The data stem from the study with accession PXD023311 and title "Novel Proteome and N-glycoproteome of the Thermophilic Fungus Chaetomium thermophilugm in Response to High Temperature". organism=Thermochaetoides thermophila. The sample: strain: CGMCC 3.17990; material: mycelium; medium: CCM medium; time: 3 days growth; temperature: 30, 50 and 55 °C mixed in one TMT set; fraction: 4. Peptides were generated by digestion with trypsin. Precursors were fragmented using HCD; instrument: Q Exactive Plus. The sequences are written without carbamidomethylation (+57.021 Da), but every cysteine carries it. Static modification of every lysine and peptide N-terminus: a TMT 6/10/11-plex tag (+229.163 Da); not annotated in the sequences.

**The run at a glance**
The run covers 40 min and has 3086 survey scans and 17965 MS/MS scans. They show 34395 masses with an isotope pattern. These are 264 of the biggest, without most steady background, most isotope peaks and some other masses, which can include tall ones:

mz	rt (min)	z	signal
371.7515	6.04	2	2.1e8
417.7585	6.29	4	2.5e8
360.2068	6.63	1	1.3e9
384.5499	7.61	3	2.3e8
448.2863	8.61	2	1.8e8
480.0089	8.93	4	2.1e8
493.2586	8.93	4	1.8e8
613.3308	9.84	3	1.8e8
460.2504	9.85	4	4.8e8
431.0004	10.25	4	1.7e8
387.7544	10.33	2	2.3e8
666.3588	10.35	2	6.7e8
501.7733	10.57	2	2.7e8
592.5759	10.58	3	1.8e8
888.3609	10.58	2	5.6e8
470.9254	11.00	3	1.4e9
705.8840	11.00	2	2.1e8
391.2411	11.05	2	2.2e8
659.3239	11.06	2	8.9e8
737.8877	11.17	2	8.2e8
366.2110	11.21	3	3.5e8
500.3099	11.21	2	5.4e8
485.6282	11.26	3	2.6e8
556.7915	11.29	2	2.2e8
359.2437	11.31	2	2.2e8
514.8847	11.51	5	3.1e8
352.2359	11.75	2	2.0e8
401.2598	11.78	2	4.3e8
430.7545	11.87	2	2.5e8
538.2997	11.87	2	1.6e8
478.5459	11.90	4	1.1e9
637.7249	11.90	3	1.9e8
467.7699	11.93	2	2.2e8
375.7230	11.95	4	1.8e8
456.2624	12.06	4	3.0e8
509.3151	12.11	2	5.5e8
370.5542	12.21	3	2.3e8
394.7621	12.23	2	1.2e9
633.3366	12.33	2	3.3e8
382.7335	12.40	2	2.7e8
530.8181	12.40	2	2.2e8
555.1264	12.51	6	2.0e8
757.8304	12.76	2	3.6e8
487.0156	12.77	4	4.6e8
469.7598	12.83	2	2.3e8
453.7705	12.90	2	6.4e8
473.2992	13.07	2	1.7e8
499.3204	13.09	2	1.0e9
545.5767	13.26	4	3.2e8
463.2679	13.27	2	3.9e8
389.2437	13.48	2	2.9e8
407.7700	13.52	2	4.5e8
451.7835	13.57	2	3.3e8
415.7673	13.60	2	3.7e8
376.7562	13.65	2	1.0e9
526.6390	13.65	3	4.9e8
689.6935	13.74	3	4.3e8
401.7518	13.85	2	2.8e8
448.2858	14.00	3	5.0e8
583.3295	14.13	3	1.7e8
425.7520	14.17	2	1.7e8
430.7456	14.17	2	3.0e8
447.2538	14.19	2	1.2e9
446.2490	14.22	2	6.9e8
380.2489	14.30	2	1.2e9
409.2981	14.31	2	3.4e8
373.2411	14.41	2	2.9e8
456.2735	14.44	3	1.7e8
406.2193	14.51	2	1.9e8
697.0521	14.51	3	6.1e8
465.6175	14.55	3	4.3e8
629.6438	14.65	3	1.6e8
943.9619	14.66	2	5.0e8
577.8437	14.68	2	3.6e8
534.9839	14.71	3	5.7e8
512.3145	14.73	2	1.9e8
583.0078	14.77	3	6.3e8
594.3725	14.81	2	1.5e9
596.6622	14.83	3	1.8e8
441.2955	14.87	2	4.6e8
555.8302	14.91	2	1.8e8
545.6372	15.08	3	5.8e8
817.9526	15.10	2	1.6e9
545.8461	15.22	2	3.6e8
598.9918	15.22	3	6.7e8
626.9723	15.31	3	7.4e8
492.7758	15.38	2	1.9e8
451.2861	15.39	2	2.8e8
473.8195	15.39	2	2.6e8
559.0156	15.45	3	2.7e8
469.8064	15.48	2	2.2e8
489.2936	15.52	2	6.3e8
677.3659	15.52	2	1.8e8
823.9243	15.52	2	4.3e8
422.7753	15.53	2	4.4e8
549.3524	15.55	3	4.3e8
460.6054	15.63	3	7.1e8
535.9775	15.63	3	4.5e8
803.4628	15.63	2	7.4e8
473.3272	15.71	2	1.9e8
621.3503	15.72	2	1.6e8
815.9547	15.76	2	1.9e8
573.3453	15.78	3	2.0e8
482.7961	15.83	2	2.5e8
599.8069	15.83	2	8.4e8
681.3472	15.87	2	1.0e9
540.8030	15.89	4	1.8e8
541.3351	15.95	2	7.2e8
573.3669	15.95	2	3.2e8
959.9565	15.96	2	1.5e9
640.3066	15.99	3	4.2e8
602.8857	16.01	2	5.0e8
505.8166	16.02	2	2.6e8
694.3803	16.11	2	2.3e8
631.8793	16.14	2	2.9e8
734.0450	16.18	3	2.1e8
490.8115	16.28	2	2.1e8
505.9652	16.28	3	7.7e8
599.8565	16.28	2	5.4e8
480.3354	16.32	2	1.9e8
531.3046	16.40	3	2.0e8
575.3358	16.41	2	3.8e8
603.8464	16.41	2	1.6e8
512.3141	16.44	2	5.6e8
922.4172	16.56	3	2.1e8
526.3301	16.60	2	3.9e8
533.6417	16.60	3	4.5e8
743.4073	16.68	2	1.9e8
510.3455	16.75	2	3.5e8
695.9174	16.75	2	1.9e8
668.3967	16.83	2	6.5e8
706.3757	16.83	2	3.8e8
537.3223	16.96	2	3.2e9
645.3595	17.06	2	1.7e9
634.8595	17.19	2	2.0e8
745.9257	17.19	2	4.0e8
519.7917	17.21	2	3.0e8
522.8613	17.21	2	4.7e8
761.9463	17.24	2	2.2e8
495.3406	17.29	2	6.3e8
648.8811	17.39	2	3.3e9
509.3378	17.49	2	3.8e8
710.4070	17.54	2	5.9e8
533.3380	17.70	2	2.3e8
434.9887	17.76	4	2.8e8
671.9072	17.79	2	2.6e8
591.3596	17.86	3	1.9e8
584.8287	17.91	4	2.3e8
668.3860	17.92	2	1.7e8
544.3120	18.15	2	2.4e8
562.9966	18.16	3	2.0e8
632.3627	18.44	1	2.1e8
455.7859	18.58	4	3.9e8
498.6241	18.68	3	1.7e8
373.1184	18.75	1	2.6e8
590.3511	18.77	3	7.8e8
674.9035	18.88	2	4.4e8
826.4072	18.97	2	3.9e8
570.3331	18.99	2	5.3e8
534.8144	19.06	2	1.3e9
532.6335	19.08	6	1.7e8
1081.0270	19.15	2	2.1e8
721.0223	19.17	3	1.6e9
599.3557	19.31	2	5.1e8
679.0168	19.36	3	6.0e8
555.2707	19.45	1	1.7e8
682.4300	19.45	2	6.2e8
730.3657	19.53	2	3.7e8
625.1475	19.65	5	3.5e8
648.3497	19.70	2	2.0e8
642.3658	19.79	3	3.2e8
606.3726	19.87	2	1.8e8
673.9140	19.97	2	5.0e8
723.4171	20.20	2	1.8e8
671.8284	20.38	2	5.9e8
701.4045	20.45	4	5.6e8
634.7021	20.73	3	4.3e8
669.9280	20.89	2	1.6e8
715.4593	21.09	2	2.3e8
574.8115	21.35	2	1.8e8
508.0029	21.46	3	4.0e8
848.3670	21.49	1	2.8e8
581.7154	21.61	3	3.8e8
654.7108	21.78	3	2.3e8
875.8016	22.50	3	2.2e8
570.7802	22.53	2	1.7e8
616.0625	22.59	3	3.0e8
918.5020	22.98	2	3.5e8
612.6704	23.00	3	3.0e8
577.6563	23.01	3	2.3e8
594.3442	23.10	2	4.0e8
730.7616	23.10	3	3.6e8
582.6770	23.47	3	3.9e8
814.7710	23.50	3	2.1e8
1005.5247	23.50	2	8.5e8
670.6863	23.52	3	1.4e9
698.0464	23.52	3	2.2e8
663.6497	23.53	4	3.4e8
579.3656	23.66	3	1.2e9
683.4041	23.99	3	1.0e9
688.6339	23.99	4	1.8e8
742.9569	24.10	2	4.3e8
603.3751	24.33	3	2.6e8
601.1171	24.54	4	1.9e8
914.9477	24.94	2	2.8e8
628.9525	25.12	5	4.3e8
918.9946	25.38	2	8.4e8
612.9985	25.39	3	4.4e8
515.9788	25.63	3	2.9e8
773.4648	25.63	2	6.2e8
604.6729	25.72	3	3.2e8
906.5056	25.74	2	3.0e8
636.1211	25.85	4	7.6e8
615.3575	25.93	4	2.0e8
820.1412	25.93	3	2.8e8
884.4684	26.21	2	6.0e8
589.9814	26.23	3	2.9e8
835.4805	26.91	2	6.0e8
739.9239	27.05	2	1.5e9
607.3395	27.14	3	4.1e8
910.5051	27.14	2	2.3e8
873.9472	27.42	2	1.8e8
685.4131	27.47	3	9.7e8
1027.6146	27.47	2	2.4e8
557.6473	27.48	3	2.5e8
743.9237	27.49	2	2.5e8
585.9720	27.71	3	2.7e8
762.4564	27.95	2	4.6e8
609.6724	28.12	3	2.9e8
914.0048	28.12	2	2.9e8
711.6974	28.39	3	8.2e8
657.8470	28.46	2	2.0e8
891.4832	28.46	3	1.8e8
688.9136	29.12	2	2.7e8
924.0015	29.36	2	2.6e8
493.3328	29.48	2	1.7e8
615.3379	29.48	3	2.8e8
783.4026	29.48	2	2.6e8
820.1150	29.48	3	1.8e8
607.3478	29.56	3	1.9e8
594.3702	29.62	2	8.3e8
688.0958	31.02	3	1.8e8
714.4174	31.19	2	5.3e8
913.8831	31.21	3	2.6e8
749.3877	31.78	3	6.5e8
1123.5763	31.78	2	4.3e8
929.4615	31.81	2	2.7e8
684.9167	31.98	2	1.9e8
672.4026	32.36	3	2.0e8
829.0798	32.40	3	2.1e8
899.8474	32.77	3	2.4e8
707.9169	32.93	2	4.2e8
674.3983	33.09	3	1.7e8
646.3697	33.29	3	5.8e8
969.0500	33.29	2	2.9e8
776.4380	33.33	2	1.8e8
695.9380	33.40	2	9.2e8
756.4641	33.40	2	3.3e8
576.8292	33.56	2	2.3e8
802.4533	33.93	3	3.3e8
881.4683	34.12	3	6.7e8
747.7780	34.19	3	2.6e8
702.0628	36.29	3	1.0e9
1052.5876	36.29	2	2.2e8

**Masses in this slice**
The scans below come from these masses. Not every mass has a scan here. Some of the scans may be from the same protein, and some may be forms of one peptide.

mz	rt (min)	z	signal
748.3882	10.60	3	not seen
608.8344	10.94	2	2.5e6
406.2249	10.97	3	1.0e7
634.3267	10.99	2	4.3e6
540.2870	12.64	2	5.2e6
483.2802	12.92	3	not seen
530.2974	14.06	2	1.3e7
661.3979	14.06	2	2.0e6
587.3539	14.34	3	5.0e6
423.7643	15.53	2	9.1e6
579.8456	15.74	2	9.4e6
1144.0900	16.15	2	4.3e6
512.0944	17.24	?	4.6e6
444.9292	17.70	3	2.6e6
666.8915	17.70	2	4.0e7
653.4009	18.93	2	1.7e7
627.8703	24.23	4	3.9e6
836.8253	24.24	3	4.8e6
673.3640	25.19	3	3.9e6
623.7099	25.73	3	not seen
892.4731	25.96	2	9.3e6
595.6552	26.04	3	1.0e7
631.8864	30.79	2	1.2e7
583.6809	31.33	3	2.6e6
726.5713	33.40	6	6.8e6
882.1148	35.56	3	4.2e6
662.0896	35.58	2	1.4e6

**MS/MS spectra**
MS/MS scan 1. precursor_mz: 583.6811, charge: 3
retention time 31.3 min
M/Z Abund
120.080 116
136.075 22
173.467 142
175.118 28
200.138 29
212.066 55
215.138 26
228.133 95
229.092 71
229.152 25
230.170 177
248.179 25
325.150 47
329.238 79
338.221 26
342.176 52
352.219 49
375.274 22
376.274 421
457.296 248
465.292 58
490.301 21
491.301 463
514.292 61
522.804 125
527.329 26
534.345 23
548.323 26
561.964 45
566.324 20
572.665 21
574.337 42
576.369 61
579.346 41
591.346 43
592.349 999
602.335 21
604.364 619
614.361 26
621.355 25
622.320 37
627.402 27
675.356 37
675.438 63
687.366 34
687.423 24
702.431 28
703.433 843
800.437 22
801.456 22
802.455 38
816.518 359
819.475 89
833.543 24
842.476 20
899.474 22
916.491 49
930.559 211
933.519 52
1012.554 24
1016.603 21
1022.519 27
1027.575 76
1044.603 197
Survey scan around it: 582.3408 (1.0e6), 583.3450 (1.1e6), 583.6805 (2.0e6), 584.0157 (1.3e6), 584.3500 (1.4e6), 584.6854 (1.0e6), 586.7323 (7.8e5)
Peak annotations: 376.274 (y1); 491.301 (y2); 592.349 (y3); 819.475 (y5); 933.519 (y6); 329.238 (b1); 457.296 (b2); 604.364 (b3); 703.433 (b4); 816.518 (b5); 930.559 (b6); 1044.603 (b7); 574.337 (y3-H2O); 687.423 (y4-H2O); 802.455 (y5-NH3); 916.491 (y6-NH3); 1027.575 (b7-NH3); 576.369 (a3); 675.438 (a4); 1016.603 (a7); 200.138 (internal LN-CO); 215.138 (internal LT); 228.133 (internal LN); 229.092 (internal NN); 342.176 (internal LNN); 120.080 (immonium F); 230.170 (whole tag)
Possible peptides:
  VQFVLNNLTDK	high, 99%

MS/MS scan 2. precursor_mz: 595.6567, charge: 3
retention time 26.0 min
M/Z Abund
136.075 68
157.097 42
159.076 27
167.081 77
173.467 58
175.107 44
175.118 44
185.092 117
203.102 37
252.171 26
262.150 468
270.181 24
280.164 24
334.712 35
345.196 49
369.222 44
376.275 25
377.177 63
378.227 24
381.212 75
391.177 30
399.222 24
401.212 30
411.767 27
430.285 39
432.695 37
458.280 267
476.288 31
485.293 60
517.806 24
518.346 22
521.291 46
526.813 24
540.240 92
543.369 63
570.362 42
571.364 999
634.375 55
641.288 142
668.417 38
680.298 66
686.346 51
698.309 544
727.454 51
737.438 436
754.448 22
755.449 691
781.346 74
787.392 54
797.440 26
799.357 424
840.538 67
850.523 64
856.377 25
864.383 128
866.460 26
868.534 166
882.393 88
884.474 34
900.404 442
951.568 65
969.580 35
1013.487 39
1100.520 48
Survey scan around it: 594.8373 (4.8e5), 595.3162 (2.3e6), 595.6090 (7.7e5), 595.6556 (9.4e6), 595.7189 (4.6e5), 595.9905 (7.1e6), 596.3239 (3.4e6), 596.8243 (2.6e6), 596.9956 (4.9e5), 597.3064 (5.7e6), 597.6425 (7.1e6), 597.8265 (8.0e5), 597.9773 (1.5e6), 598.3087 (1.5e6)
Peak annotations: 175.118 (y1); 401.212 (y3); 686.346 (y6); 787.392 (y7); 521.291 (b2); 634.375 (b3); 797.440 (b4); 884.474 (b5); 866.460 (b5-H2O); 136.075 (immonium Y)
Possible peptides:
  YQLYSLTGVEPER with an M+1 precursor	medium, 65%

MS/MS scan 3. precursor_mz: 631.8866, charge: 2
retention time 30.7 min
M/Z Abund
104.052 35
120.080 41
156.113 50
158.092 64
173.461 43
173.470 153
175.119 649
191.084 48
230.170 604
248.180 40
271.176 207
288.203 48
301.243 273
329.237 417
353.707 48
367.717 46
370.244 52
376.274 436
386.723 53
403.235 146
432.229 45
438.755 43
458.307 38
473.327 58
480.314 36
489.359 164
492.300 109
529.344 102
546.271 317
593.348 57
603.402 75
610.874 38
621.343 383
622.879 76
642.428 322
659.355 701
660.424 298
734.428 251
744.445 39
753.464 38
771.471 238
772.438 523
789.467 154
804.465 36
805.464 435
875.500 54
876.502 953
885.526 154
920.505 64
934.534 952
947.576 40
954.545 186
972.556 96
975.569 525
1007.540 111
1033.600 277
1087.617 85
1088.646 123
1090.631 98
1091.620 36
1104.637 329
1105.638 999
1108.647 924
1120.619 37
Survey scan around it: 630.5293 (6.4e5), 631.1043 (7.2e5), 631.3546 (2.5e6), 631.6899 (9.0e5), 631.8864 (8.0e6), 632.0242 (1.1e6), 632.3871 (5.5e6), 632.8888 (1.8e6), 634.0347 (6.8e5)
Peak annotations: 175.119 (y1); 288.203 (y2); 458.307 (y4); 529.344 (y5); 642.428 (y6); 771.471 (y7); 934.534 (y8); 329.237 (b1); 492.300 (b2); 621.343 (b3); 734.428 (b4); 805.464 (b5); 876.502 (b6); 975.569 (b7); 1088.646 (b8); 158.092 (y1-NH3); 271.176 (y2-NH3); 370.244 (y3-NH3); 753.464 (y7-H2O); 301.243 (a1); 593.348 (a3); 947.576 (a7); 622.879 (precursor-H2O 2+); 230.170 (whole tag)
Possible peptides:
  VYELAAVLR	high, 99%

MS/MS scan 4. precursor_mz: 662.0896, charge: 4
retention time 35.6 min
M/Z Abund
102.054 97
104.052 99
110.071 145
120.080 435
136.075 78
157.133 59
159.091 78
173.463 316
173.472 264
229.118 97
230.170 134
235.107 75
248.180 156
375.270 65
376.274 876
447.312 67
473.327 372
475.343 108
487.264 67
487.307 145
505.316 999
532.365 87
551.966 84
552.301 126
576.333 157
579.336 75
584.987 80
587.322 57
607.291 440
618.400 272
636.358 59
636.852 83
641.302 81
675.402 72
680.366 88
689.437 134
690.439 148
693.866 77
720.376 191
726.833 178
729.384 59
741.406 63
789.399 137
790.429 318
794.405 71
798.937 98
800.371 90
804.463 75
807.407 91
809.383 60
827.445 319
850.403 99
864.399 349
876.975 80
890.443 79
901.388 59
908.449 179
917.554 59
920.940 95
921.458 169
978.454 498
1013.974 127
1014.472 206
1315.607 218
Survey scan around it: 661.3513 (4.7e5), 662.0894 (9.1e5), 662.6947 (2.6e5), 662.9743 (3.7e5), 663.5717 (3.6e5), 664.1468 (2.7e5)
Peak annotations: 376.274 (y1); 505.316 (y2); 618.400 (y3); 689.437 (y4); 804.463 (y5); 917.554 (y6); 607.291 (b3); 720.376 (b4); 807.407 (b5); 908.449 (b6); 1315.607 (b9); 726.833 (b10 2+); 800.371 (b11 2+); 864.399 (b12 2+); 920.940 (b13 2+); 978.454 (b14 2+); 1013.974 (b15 2+); 487.307 (y2-H2O); 789.399 (b5-H2O); 890.443 (b6-H2O); 229.118 (internal DL); 102.054 (immonium E); 104.052 (immonium M); 110.071 (immonium H); 120.080 (immonium F); 230.170 (whole tag); 690.439 (y4 isotope); 1014.472 (b15 2+ isotope)
Possible peptides:
  DFDLSTFMEHFQLDALEK with an M+1 precursor	high, 99%

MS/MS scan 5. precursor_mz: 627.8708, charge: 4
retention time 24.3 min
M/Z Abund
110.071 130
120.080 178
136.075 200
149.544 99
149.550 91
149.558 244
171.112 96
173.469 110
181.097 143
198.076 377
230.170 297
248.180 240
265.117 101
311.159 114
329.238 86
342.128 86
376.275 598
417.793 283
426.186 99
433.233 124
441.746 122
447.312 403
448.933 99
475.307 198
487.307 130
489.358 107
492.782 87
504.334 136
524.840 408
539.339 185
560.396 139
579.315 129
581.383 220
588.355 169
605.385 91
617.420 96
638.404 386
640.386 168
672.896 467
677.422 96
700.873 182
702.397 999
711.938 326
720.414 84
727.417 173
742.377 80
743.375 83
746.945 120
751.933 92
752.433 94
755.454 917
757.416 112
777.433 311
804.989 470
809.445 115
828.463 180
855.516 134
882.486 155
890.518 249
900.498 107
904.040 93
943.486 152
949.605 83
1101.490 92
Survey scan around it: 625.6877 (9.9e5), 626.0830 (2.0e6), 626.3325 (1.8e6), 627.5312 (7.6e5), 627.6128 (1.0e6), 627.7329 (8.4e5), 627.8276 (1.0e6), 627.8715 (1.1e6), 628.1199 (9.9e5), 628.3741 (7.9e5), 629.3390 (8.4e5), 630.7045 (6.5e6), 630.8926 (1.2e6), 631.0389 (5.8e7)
Peak annotations: 376.275 (y1); 417.793 (y3 2+); 949.605 (y4); 475.307 (y4 2+); 524.840 (y5 2+); 581.383 (y6 2+); 638.404 (y7 2+); 711.938 (y8 2+); 755.454 (y9 2+); 804.989 (y10 2+); 855.516 (y11 2+); 904.040 (y12 2+); 727.417 (y16 3+); 329.238 (b1); 487.307 (b3); 588.355 (b4); 702.397 (b5); 900.498 (b7); 746.945 (y9-NH3 2+); 882.486 (b7-H2O); 120.080 (immonium F); 230.170 (whole tag)
Possible peptides:
  VGTTNPTVSFNLVDTKK	high, 99%

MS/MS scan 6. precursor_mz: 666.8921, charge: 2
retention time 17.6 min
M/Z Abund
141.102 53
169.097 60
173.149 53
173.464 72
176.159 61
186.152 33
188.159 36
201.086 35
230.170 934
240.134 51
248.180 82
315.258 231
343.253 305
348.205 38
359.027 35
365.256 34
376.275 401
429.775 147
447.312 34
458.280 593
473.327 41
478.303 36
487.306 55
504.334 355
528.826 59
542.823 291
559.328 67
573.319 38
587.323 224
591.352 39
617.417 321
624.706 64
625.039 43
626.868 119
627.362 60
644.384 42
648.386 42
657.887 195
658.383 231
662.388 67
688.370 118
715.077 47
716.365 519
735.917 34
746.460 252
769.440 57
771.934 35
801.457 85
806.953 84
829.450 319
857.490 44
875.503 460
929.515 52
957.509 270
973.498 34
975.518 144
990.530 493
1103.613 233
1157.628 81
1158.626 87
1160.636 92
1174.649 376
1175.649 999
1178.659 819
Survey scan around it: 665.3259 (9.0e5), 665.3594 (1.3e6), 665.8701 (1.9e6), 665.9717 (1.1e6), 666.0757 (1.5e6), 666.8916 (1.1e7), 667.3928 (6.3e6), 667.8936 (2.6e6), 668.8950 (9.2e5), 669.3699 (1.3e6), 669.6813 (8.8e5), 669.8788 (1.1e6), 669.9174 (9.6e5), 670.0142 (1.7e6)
Peak annotations: 376.275 (y1); 504.334 (y2); 617.417 (y3); 746.460 (y4); 875.503 (y5); 990.530 (y6); 343.253 (b1); 458.280 (b2); 587.323 (b3); 716.365 (b4); 829.450 (b5); 957.509 (b6); 487.306 (y2-NH3); 857.490 (y5-H2O); 973.498 (y6-NH3); 315.258 (a1); 559.328 (a3); 688.370 (a4); 801.457 (a5); 929.515 (a6); 657.887 (precursor-H2O 2+); 658.383 (precursor-NH3 2+); 230.170 (whole tag)
Possible peptides:
  IDEEIQK	high, 99%

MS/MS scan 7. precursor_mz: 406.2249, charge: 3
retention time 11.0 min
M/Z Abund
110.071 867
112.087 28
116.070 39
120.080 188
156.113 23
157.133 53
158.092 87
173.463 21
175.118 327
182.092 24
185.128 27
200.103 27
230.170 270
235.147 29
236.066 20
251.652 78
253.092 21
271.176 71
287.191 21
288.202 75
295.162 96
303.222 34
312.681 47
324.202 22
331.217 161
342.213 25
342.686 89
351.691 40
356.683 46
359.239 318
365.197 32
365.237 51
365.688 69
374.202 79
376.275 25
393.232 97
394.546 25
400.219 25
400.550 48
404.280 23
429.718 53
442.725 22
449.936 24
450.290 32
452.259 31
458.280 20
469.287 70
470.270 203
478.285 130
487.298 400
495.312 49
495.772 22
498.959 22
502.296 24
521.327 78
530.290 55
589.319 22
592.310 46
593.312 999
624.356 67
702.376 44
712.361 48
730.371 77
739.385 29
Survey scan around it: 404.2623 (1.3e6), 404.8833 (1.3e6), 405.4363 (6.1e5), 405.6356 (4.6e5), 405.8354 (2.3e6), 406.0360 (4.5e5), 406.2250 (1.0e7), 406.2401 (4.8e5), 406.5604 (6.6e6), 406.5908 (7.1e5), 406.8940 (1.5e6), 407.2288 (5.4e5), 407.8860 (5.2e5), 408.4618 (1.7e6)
Peak annotations: 175.118 (y1); 288.202 (y2); 359.239 (y3); 487.298 (y4); 624.356 (y5); 312.681 (y5 2+); 739.385 (y6); 331.217 (b1); 478.285 (b2); 593.312 (b3); 730.371 (b4); 365.688 (b4 2+); 429.718 (b5 2+); 158.092 (y1-NH3); 271.176 (y2-NH3); 342.213 (y3-NH3); 469.287 (y4-H2O); 470.270 (y4-NH3); 712.361 (b4-H2O); 356.683 (b4-H2O 2+); 303.222 (a1); 450.290 (a2); 702.376 (a4); 400.219 (precursor-H2O 3+); 400.550 (precursor-NH3 3+); 157.133 (internal AL-CO); 185.128 (internal AL); 200.103 (internal QA); 253.092 (internal DH); 110.071 (immonium H); 112.087 (immonium R-NH3); 120.080 (immonium F); 230.170 (whole tag)
Possible peptides:
  TFDHQALR	high, 99%

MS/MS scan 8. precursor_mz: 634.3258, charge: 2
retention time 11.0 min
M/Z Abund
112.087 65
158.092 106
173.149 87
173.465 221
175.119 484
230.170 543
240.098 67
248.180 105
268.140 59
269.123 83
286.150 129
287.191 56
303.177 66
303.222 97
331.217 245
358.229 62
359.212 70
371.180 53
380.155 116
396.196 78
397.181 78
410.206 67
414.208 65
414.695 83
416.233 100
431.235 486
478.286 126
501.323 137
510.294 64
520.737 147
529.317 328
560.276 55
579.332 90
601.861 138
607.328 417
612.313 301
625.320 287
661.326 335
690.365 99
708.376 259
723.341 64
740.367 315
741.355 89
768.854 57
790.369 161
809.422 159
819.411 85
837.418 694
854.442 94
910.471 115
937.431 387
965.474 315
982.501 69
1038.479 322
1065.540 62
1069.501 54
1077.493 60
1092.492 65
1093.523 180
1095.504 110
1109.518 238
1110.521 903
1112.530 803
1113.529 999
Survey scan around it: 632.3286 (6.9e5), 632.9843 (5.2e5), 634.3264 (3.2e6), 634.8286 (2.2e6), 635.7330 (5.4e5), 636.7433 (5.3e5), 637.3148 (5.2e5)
Peak annotations: 175.119 (y1); 303.177 (y2); 431.235 (y3); 560.276 (y4); 661.326 (y5); 790.369 (y6); 937.431 (y7); 331.217 (b1); 478.286 (b2); 607.328 (b3); 708.376 (b4); 837.418 (b5); 965.474 (b6); 158.092 (y1-NH3); 286.150 (y2-NH3); 414.208 (y3-NH3); 690.365 (b4-H2O); 819.411 (b5-H2O); 303.222 (a1); 579.332 (a3); 809.422 (a5); 625.320 (precursor-H2O 2+); 112.087 (immonium R-NH3); 230.170 (whole tag)
Possible peptides:
  TFETEQQR	high, 99%

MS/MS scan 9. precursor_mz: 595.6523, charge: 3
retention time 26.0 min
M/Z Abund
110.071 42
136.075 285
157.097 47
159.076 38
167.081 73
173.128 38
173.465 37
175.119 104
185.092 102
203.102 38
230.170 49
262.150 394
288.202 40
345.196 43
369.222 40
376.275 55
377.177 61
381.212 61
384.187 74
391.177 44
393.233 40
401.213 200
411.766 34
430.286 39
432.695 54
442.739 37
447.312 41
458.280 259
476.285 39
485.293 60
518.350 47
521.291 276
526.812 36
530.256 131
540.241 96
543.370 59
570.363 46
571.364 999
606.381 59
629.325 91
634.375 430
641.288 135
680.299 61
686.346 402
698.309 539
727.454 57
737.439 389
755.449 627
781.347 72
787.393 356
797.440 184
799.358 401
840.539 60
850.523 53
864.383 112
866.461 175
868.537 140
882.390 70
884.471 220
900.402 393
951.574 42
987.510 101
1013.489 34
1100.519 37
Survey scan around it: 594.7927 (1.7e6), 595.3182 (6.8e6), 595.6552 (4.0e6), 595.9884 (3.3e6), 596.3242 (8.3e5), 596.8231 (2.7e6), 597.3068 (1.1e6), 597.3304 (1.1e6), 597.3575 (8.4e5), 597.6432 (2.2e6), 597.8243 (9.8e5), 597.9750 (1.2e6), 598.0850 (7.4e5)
Peak annotations: 175.119 (y1); 401.213 (y3); 530.256 (y4); 629.325 (y5); 686.346 (y6); 787.393 (y7); 987.510 (y9); 393.233 (b1); 521.291 (b2); 634.375 (b3); 797.440 (b4); 884.471 (b5); 384.187 (y3-NH3); 866.461 (b5-H2O); 606.381 (a3); 136.075 (immonium Y); 230.170 (whole tag)
Possible peptides:
  YQLYSLTGVEPER with an M+1 precursor	high, 99%

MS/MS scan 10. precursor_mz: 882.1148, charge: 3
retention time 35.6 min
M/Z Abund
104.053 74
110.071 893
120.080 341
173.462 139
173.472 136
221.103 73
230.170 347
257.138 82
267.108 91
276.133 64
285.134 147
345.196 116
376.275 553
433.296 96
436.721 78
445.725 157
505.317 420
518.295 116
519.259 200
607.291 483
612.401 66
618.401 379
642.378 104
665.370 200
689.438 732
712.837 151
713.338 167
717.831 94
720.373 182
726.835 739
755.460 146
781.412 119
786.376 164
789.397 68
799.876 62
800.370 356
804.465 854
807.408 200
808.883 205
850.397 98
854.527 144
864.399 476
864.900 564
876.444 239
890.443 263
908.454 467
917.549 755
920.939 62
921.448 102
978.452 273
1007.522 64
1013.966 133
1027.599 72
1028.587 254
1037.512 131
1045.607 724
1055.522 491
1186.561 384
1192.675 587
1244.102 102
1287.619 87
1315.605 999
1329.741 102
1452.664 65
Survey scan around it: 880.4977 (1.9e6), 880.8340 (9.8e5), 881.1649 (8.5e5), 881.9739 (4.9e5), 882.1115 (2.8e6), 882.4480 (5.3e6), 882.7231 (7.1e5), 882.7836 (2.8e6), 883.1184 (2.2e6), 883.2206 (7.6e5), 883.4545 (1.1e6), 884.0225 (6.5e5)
Peak annotations: 376.275 (y1); 505.317 (y2); 618.401 (y3); 689.438 (y4); 804.465 (y5); 917.549 (y6); 1045.607 (y7); 1192.675 (y8); 1329.741 (y9); 665.370 (y9 2+); 345.196 (b1); 607.291 (b3); 720.373 (b4); 807.408 (b5); 908.454 (b6); 1055.522 (b7); 1186.561 (b8); 1315.605 (b9); 1452.664 (b10); 726.835 (b10 2+); 800.370 (b11 2+); 864.399 (b12 2+); 920.939 (b13 2+); 978.452 (b14 2+); 1013.966 (b15 2+); 1027.599 (y7-H2O); 1028.587 (y7-NH3); 789.397 (b5-H2O); 890.443 (b6-H2O); 1037.512 (b7-H2O); 717.831 (b10-H2O 2+); 1287.619 (a9); 876.444 (precursor-NH3 3+); 257.138 (internal HF-CO); 267.108 (internal EH); 276.133 (internal FQ); 285.134 (internal HF); 104.053 (immonium M); 110.071 (immonium H); 120.080 (immonium F); 230.170 (whole tag); 864.900 (b12 2+ isotope); 921.448 (b13 2+ isotope)
Possible peptides:
  DFDLSTFMEHFQLDALEK	high, 99%

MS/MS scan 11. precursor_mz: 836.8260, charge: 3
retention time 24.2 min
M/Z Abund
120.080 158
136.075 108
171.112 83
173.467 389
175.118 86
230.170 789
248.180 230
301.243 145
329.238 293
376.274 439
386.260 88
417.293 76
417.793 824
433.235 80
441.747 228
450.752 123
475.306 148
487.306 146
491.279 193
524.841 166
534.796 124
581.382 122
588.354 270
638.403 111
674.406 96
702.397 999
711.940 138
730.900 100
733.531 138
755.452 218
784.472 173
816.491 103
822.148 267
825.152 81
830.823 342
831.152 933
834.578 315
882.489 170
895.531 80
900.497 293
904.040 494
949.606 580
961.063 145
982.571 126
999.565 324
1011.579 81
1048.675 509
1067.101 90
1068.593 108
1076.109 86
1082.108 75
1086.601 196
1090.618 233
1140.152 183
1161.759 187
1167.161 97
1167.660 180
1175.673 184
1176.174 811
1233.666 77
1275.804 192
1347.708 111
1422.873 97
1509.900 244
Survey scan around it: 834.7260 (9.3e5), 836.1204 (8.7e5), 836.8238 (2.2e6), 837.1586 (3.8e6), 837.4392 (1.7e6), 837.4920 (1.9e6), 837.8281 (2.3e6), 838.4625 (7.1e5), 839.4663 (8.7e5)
The same neutral mass as scan 5, at another charge and at about the same time. Recurring here: scan 5's y4, y4 2+, y5 2+, y6 2+, y7 2+, y8 2+, y9 2+ and y12 2+.
Peak annotations: 376.274 (y1); 733.531 (y2); 834.578 (y3); 417.793 (y3 2+); 949.606 (y4); 475.306 (y4 2+); 1048.675 (y5); 524.841 (y5 2+); 1161.759 (y6); 581.382 (y6 2+); 1275.804 (y7); 638.403 (y7 2+); 1422.873 (y8); 711.940 (y8 2+); 1509.900 (y9); 755.452 (y9 2+); 904.040 (y12 2+); 961.063 (y13 2+); 1011.579 (y14 2+); 1090.618 (y16 2+); 329.238 (b1); 386.260 (b2); 487.306 (b3); 588.354 (b4); 702.397 (b5); 900.497 (b7); 999.565 (b8); 1086.601 (b9); 1233.666 (b10); 1347.708 (b11); 1067.101 (b16 2+); 895.531 (y12-NH3 2+); 1082.108 (y16-NH3 2+); 882.489 (b7-H2O); 1068.593 (b9-H2O); 301.243 (a1); 674.406 (a5); 830.823 (precursor-H2O 3+); 831.152 (precursor-NH3 3+); 120.080 (immonium F); 230.170 (whole tag)
Possible peptides:
  VGTTNPTVSFNLVDTKK	high, 99%

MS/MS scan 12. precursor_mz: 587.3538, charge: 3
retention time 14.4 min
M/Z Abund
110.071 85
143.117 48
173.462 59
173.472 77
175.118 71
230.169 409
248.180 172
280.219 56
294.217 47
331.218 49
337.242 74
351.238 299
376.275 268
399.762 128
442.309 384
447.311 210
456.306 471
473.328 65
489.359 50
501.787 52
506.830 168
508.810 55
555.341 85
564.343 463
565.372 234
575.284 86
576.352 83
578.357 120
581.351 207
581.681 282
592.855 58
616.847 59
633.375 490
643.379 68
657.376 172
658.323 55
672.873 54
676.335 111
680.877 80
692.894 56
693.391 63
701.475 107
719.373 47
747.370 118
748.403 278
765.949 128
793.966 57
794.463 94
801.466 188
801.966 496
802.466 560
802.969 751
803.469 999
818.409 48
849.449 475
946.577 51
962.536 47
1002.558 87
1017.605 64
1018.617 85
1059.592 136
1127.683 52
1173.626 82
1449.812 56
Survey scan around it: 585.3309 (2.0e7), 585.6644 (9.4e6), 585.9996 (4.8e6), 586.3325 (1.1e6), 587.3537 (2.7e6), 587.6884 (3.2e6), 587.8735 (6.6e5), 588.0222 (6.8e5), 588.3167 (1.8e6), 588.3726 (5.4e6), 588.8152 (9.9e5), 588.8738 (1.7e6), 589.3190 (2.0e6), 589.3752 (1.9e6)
Peak annotations: 376.275 (y1); 447.311 (y2); 576.352 (y3); 633.375 (y4); 748.403 (y5); 849.449 (y6); 962.536 (y7); 1059.592 (y8); 1173.626 (y9); 294.217 (b1 2+); 701.475 (b2); 351.238 (b2 2+); 399.762 (b3 2+); 456.306 (b4 2+); 506.830 (b5 2+); 1127.683 (b6); 564.343 (b6 2+); 592.855 (b7 2+); 657.376 (b8 2+); 692.894 (b9 2+); 555.341 (b6-H2O 2+); 581.351 (precursor-H2O 3+); 581.681 (precursor-NH3 3+); 230.169 (whole tag); 693.391 (b9 2+ isotope)
Possible peptides:
  KNPLTDGEAK	high, 99%

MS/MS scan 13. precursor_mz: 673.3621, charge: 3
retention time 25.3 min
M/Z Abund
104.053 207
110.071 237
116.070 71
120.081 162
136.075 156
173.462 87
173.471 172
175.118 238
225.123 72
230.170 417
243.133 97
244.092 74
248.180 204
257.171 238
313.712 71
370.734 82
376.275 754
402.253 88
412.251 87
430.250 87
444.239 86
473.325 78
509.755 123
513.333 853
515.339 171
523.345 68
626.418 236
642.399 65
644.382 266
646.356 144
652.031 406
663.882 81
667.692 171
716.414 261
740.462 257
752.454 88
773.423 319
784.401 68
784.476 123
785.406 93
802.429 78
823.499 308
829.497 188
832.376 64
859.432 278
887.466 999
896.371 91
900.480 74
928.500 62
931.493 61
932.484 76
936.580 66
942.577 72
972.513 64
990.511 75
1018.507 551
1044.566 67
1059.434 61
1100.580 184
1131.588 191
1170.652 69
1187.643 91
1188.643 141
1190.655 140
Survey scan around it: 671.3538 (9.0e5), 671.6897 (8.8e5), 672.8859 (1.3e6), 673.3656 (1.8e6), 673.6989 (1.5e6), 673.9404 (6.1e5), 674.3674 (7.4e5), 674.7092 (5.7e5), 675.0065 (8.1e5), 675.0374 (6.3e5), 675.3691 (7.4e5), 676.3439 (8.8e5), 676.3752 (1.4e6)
Peak annotations: 376.275 (y1); 513.333 (y2); 257.171 (y2 2+); 626.418 (y3); 313.712 (y3 2+); 740.462 (y4); 370.734 (y4 2+); 402.253 (b2); 515.339 (b3); 644.382 (b4); 773.423 (b5); 887.466 (b6); 1018.507 (b7); 1131.588 (b8); 823.499 (y5-CH4SO); 936.580 (y6-CH4SO); 990.511 (a7); 652.031 (precursor-CH4SO 3+); 667.692 (precursor-NH3 3+); 225.123 (internal LE-H2O); 243.133 (internal LE); 244.092 (internal EN); 104.053 (immonium M); 110.071 (immonium H); 230.170 (whole tag)
Possible peptides:
  TALEENMLM(ox)NLHK	high, 99%

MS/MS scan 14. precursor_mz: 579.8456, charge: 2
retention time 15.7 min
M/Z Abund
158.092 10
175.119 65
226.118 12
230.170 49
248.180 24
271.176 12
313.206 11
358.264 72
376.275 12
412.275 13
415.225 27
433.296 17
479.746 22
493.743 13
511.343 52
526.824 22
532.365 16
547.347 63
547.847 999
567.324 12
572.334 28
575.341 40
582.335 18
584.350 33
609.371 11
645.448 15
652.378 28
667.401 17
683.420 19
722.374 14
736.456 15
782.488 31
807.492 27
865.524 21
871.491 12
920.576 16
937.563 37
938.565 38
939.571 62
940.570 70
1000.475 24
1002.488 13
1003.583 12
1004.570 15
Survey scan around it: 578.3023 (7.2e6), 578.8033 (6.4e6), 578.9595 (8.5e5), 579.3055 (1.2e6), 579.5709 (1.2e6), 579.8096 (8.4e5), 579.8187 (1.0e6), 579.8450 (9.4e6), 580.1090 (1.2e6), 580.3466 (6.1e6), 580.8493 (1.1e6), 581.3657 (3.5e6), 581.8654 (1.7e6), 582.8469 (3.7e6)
Peak annotations: 175.119 (y1); 584.350 (y5); 683.420 (y6); 782.488 (y7); 575.341 (b3); 871.491 (b6); 158.092 (y1-NH3); 271.176 (y2-NH3); 567.324 (y5-NH3); 412.275 (b2-CH4SO); 511.343 (b3-CH4SO); 736.456 (b5-CH4SO); 807.492 (b6-CH4SO); 920.576 (b7-CH4SO); 547.347 (a3); 547.847 (precursor-CH4SO 2+); 230.170 (whole tag)
Possible peptides:
  M(ox)VVPQALR	fairly high, 90%

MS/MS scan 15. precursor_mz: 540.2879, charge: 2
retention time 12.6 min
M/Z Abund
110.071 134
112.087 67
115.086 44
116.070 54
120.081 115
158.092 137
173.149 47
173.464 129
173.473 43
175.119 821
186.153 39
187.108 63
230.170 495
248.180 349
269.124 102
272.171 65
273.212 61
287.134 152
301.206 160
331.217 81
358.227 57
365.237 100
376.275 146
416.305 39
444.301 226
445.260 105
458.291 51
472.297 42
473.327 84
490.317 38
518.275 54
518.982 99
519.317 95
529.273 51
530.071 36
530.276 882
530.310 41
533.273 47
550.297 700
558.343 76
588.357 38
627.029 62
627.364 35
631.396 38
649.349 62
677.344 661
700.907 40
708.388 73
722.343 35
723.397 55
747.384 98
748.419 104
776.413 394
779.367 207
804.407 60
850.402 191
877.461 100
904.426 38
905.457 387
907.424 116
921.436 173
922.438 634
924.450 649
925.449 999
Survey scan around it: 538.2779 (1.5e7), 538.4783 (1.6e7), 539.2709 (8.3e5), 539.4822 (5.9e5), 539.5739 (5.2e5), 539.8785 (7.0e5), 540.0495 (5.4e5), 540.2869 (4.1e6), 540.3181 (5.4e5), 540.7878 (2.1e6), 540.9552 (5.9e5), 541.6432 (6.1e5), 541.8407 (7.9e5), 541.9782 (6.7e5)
Peak annotations: 175.119 (y1); 550.297 (y4); 722.343 (y6); 779.367 (y7); 301.206 (b1); 358.227 (b2); 530.276 (b4); 677.344 (b5); 776.413 (b6); 905.457 (b7); 158.092 (y1-NH3); 287.134 (y2-NH3); 533.273 (y4-NH3); 273.212 (a1); 649.349 (a5); 748.419 (a6); 877.461 (a7); 112.087 (immonium R-NH3); 120.081 (immonium F); 230.170 (whole tag)
Possible peptides:
  AGGDFVER	high, 99%

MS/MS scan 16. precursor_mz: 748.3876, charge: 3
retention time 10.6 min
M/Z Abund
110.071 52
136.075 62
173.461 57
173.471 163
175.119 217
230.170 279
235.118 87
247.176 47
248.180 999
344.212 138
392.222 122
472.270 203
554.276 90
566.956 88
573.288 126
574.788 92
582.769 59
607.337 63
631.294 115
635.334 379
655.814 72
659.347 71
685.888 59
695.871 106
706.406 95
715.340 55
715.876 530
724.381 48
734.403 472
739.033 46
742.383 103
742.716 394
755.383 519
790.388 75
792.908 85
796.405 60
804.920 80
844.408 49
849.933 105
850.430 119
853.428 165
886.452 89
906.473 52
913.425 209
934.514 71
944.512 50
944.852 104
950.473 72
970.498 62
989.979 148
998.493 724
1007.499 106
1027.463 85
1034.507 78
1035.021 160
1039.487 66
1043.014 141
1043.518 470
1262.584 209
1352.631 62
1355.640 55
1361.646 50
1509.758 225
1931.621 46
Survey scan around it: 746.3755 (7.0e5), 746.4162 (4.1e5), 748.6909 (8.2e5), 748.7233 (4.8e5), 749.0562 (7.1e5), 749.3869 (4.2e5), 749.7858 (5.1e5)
Peak annotations: nothing assigned
Possible peptides: no reliable match

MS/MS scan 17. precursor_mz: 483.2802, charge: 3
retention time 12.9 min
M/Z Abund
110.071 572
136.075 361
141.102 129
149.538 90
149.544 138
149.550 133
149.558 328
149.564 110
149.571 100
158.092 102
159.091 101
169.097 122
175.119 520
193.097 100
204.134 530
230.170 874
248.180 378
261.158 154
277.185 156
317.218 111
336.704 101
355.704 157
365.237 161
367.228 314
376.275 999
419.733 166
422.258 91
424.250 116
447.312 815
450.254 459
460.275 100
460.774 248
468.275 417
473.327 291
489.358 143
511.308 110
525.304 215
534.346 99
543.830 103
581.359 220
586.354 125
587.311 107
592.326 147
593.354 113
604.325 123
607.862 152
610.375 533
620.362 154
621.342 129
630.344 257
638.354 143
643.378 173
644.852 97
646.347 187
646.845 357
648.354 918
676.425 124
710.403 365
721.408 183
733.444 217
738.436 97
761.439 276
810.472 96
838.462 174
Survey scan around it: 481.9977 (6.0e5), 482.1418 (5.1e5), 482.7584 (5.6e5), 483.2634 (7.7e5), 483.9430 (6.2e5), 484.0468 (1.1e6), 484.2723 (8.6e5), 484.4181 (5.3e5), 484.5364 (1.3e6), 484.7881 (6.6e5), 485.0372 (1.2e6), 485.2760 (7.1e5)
Peak annotations: 376.275 (y1); 447.312 (y2); 610.375 (y3); 738.436 (y4); 367.228 (b1); 468.275 (b2); 581.359 (b3); 710.403 (b4); 355.704 (b4 2+); 838.462 (b5); 419.733 (b5 2+); 593.354 (y3-NH3); 721.408 (y4-NH3); 110.071 (immonium H); 136.075 (immonium Y); 230.170 (whole tag)
Possible peptides:
  HTLEQYAK	high, 99%

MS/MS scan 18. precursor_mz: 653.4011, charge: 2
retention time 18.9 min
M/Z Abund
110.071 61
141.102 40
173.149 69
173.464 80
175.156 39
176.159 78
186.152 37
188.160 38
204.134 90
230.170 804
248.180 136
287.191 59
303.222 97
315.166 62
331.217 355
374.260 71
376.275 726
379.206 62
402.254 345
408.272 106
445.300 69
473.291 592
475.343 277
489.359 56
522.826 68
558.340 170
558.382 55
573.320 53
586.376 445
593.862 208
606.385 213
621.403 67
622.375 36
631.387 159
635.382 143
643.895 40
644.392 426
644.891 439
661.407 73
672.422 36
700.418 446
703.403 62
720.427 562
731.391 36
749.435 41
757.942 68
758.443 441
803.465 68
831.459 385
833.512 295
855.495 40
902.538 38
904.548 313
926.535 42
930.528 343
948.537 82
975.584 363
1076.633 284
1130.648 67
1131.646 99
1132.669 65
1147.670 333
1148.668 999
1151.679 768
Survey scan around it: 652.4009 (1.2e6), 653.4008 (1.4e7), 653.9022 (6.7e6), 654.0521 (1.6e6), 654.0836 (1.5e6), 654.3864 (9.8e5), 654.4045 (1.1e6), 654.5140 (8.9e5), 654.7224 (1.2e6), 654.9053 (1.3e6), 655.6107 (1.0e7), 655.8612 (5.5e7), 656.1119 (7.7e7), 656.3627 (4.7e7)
Peak annotations: 376.275 (y1); 475.343 (y2); 606.385 (y3); 720.427 (y4); 833.512 (y5); 904.548 (y6); 975.584 (y7); 331.217 (b1); 402.254 (b2); 473.291 (b3); 586.376 (b4); 700.418 (b5); 831.459 (b6); 930.528 (b7); 703.403 (y4-NH3); 303.222 (a1); 374.260 (a2); 445.300 (a3); 558.382 (a4); 672.422 (a5); 803.465 (a6); 902.538 (a7); 644.392 (precursor-H2O 2+); 644.891 (precursor-NH3 2+); 230.170 (whole tag)
Possible peptides:
  TAAINMVK	high, 99%

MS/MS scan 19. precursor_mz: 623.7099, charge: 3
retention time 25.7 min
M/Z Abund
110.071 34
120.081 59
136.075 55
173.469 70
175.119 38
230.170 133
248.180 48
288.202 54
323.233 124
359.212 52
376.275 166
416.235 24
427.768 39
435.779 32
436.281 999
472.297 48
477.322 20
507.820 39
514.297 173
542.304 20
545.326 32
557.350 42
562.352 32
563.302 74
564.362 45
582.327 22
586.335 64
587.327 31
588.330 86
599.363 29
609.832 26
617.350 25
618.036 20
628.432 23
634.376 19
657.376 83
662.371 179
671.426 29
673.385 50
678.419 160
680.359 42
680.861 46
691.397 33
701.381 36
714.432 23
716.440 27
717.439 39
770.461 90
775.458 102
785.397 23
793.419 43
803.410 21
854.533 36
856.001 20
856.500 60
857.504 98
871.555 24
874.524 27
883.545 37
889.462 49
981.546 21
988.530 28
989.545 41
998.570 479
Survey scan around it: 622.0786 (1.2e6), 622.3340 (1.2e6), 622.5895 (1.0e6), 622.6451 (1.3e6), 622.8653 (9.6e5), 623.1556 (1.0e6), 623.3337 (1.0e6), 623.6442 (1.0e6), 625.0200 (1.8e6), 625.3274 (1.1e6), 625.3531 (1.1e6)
Peak annotations: 376.275 (y1); 323.233 (y3 2+); 871.555 (y5); 436.281 (y5 2+); 359.212 (b1); 472.297 (b2); 586.335 (b3); 657.376 (b4); 770.461 (b5); 883.545 (b6); 998.570 (b7); 628.432 (y3-NH3); 854.533 (y5-NH3); 427.768 (y5-NH3 2+); 981.546 (b7-NH3); 618.036 (precursor-NH3 3+); 230.170 (whole tag)
Possible peptides:
  ELNALIDPELRK	fairly high, 95%

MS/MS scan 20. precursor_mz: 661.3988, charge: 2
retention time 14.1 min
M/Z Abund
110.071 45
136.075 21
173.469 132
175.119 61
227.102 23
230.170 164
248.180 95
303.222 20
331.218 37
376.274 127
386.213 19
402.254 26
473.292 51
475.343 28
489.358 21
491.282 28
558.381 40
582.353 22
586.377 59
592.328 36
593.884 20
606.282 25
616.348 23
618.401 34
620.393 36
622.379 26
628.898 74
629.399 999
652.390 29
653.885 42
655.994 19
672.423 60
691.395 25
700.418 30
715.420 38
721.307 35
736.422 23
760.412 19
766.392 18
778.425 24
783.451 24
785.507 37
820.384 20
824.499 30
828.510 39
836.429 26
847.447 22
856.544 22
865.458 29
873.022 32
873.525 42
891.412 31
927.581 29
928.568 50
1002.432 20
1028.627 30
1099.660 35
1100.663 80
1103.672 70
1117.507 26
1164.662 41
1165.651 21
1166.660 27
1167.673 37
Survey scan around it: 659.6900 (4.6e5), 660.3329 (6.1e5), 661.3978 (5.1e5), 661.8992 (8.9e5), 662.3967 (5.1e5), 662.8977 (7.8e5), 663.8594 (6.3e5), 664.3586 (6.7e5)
Relative to scan 18, the neutral mass is about 16.00 Da heavier. The peaks in common include that scan's b1, b2, b3, b4, b5, y1 and y2. Moved by the same mass: that scan's b6 to 847.447, y3 to 622.379, y4 to 736.422.
Peak annotations: 376.274 (y1); 475.343 (y2); 622.379 (y3); 736.422 (y4); 331.218 (b1); 402.254 (b2); 473.292 (b3); 586.377 (b4); 700.418 (b5); 847.447 (b6); 785.507 (y5-CH4SO); 856.544 (y6-CH4SO); 927.581 (y7-CH4SO); 783.451 (b6-CH4SO); 303.222 (a1); 558.381 (a4); 672.423 (a5); 629.399 (precursor-CH4SO 2+); 652.390 (precursor-H2O 2+); 230.170 (whole tag)
Possible peptides:
  TAAINM(ox)VK	fairly high, 90%

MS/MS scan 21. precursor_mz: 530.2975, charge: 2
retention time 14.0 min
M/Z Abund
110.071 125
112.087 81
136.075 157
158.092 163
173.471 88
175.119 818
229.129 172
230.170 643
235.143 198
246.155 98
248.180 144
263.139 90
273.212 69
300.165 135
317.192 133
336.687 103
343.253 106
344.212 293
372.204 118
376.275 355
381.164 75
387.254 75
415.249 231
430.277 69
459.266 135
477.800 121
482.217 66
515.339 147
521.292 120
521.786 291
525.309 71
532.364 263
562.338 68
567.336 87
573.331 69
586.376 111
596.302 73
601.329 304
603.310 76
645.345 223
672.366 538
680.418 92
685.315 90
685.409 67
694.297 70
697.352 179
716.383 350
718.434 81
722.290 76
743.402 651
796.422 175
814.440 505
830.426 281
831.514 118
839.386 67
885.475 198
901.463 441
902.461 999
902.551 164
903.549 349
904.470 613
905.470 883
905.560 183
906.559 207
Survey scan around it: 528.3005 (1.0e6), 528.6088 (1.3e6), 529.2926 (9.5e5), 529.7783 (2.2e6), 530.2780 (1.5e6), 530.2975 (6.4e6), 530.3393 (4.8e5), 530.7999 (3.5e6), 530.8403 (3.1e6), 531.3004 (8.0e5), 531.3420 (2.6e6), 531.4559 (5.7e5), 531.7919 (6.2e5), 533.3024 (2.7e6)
Peak annotations: 175.119 (y1); 246.155 (y2); 317.192 (y3); 459.266 (y5); 645.345 (y6); 716.383 (y7); 344.212 (b1); 415.249 (b2); 601.329 (b3); 672.366 (b4); 743.402 (b5); 814.440 (b6); 885.475 (b7); 158.092 (y1-NH3); 229.129 (y2-NH3); 300.165 (y3-NH3); 796.422 (b6-H2O); 387.254 (a2); 573.331 (a3); 521.292 (precursor-H2O 2+); 521.786 (precursor-NH3 2+); 112.087 (immonium R-NH3); 230.170 (whole tag)
Possible peptides:
  NAWAAAAR	high, 99%

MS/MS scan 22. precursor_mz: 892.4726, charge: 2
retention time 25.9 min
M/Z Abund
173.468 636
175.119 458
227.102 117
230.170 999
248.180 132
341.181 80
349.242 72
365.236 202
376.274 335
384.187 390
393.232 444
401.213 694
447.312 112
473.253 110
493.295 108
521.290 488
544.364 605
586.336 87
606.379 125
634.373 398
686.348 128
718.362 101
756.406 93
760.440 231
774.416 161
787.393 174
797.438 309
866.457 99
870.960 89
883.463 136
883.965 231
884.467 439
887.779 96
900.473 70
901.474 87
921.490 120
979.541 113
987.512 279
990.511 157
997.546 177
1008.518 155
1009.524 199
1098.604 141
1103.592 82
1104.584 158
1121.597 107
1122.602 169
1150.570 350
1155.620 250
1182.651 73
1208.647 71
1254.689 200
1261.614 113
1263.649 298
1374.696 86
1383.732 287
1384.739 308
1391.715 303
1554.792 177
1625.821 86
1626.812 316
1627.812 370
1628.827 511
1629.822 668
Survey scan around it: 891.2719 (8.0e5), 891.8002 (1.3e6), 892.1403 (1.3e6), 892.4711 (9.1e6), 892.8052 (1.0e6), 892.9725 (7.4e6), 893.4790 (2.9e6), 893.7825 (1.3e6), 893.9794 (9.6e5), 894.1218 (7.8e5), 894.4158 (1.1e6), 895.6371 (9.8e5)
Peak annotations: 175.119 (y1); 401.213 (y3); 686.348 (y6); 787.393 (y7); 900.473 (y8); 987.512 (y9); 1150.570 (y10); 1263.649 (y11); 1391.715 (y12); 393.232 (b1); 521.290 (b2); 634.373 (b3); 797.438 (b4); 884.467 (b5); 997.546 (b6); 1098.604 (b7); 1155.620 (b8); 1254.689 (b9); 1383.732 (b10); 384.187 (y3-NH3); 1374.696 (y12-NH3); 866.457 (b5-H2O); 979.541 (b6-H2O); 365.236 (a1); 493.295 (a2); 606.379 (a3); 883.463 (precursor-H2O 2+); 883.965 (precursor-NH3 2+); 227.102 (internal EP); 230.170 (whole tag); 1384.739 (b10 isotope)
Possible peptides:
  YQLYSLTGVEPER	high, 99%

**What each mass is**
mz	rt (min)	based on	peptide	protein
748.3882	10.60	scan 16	unknown	-
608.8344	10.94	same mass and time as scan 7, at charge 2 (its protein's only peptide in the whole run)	TFDHQALR	quinol--cytochrome-c reductase (G0SES2) (rests on one peptide)
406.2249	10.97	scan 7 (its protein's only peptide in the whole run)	TFDHQALR	quinol--cytochrome-c reductase (G0SES2) (rests on one peptide)
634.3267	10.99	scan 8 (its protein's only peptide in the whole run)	TFETEQQR	C3H1-type domain-containing protein (G0SE68) (rests on one peptide)
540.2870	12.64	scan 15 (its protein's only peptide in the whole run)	AGGDFVER	Alpha-amylase-like protein (G0S376) (rests on one peptide)
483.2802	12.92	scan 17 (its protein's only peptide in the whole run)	HTLEQYAK	NUP85 (rests on one peptide)
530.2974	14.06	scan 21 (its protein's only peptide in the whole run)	NAWAAAAR	Uncharacterized protein (G0S3Y5) (rests on one peptide)
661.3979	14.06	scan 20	TAAINM(ox)VK	General negative regulator of transcription subunit 1 (G0SAL9)
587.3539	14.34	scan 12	KNPLTDGEAK	Ubiquitin carboxyl-terminal hydrolase (G0S0X7)
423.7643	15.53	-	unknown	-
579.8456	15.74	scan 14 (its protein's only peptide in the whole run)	M(ox)VVPQALR	60S ribosomal protein L16-like protein (G0SH61) (rests on one peptide)
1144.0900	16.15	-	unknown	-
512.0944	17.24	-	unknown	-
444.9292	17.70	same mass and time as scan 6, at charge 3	IDEEIQK	NUP49
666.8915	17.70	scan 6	IDEEIQK	NUP49
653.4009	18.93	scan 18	TAAINMVK	General negative regulator of transcription subunit 1 (G0SAL9)
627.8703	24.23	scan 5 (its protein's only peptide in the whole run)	VGTTNPTVSFNLVDTKK	Probable dipeptidyl-aminopeptidase B (G0S3Y9) (rests on one peptide)
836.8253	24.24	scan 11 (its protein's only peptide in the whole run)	VGTTNPTVSFNLVDTKK	Probable dipeptidyl-aminopeptidase B (G0S3Y9) (rests on one peptide)
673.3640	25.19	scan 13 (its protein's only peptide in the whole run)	TALEENMLM(ox)NLHK	26S proteasome regulatory subunit rpn11-like protein (G0SC18) (rests on one peptide)
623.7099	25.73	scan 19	ELNALIDPELRK	Ubiquitin carboxyl-terminal hydrolase (G0S0X7)
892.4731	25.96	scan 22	YQLYSLTGVEPER	Ubiquitin carboxyl-terminal hydrolase (G0S0X7)
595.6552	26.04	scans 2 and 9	YQLYSLTGVEPER with an M+1 precursor	Ubiquitin carboxyl-terminal hydrolase (G0S0X7)
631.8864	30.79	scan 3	VYELAAVLR	NUP49
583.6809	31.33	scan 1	VQFVLNNLTDK	General negative regulator of transcription subunit 1 (G0SAL9)
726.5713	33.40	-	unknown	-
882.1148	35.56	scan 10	DFDLSTFMEHFQLDALEK	General negative regulator of transcription subunit 1 (G0SAL9)
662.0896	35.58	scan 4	DFDLSTFMEHFQLDALEK with an M+1 precursor	General negative regulator of transcription subunit 1 (G0SAL9)

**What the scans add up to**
- Scans 1, 4, 10, 18 and 20: 3 peptides of General negative regulator of transcription subunit 1 (CTHT_0042750, G0SAL9, Chaetomium thermophilum). These scans cover residues 159-176, 932-942 and 1249-1256 of its 2193 residues.
- Scans 3 and 6: 2 peptides of Nucleoporin NUP49 (NUP49, G0S4X2, Chaetomium thermophilum). These scans cover residues 255-261 and 429-437 of its 470 residues.
- Scans 9, 12, 19 and 22: 3 peptides of Ubiquitin carboxyl-terminal hydrolase (CTHT_0011600, G0S0X7, Chaetomium thermophilum). These scans cover residues 30-42, 388-397 and 441-452 of its 549 residues. Scan 2 may belong here too.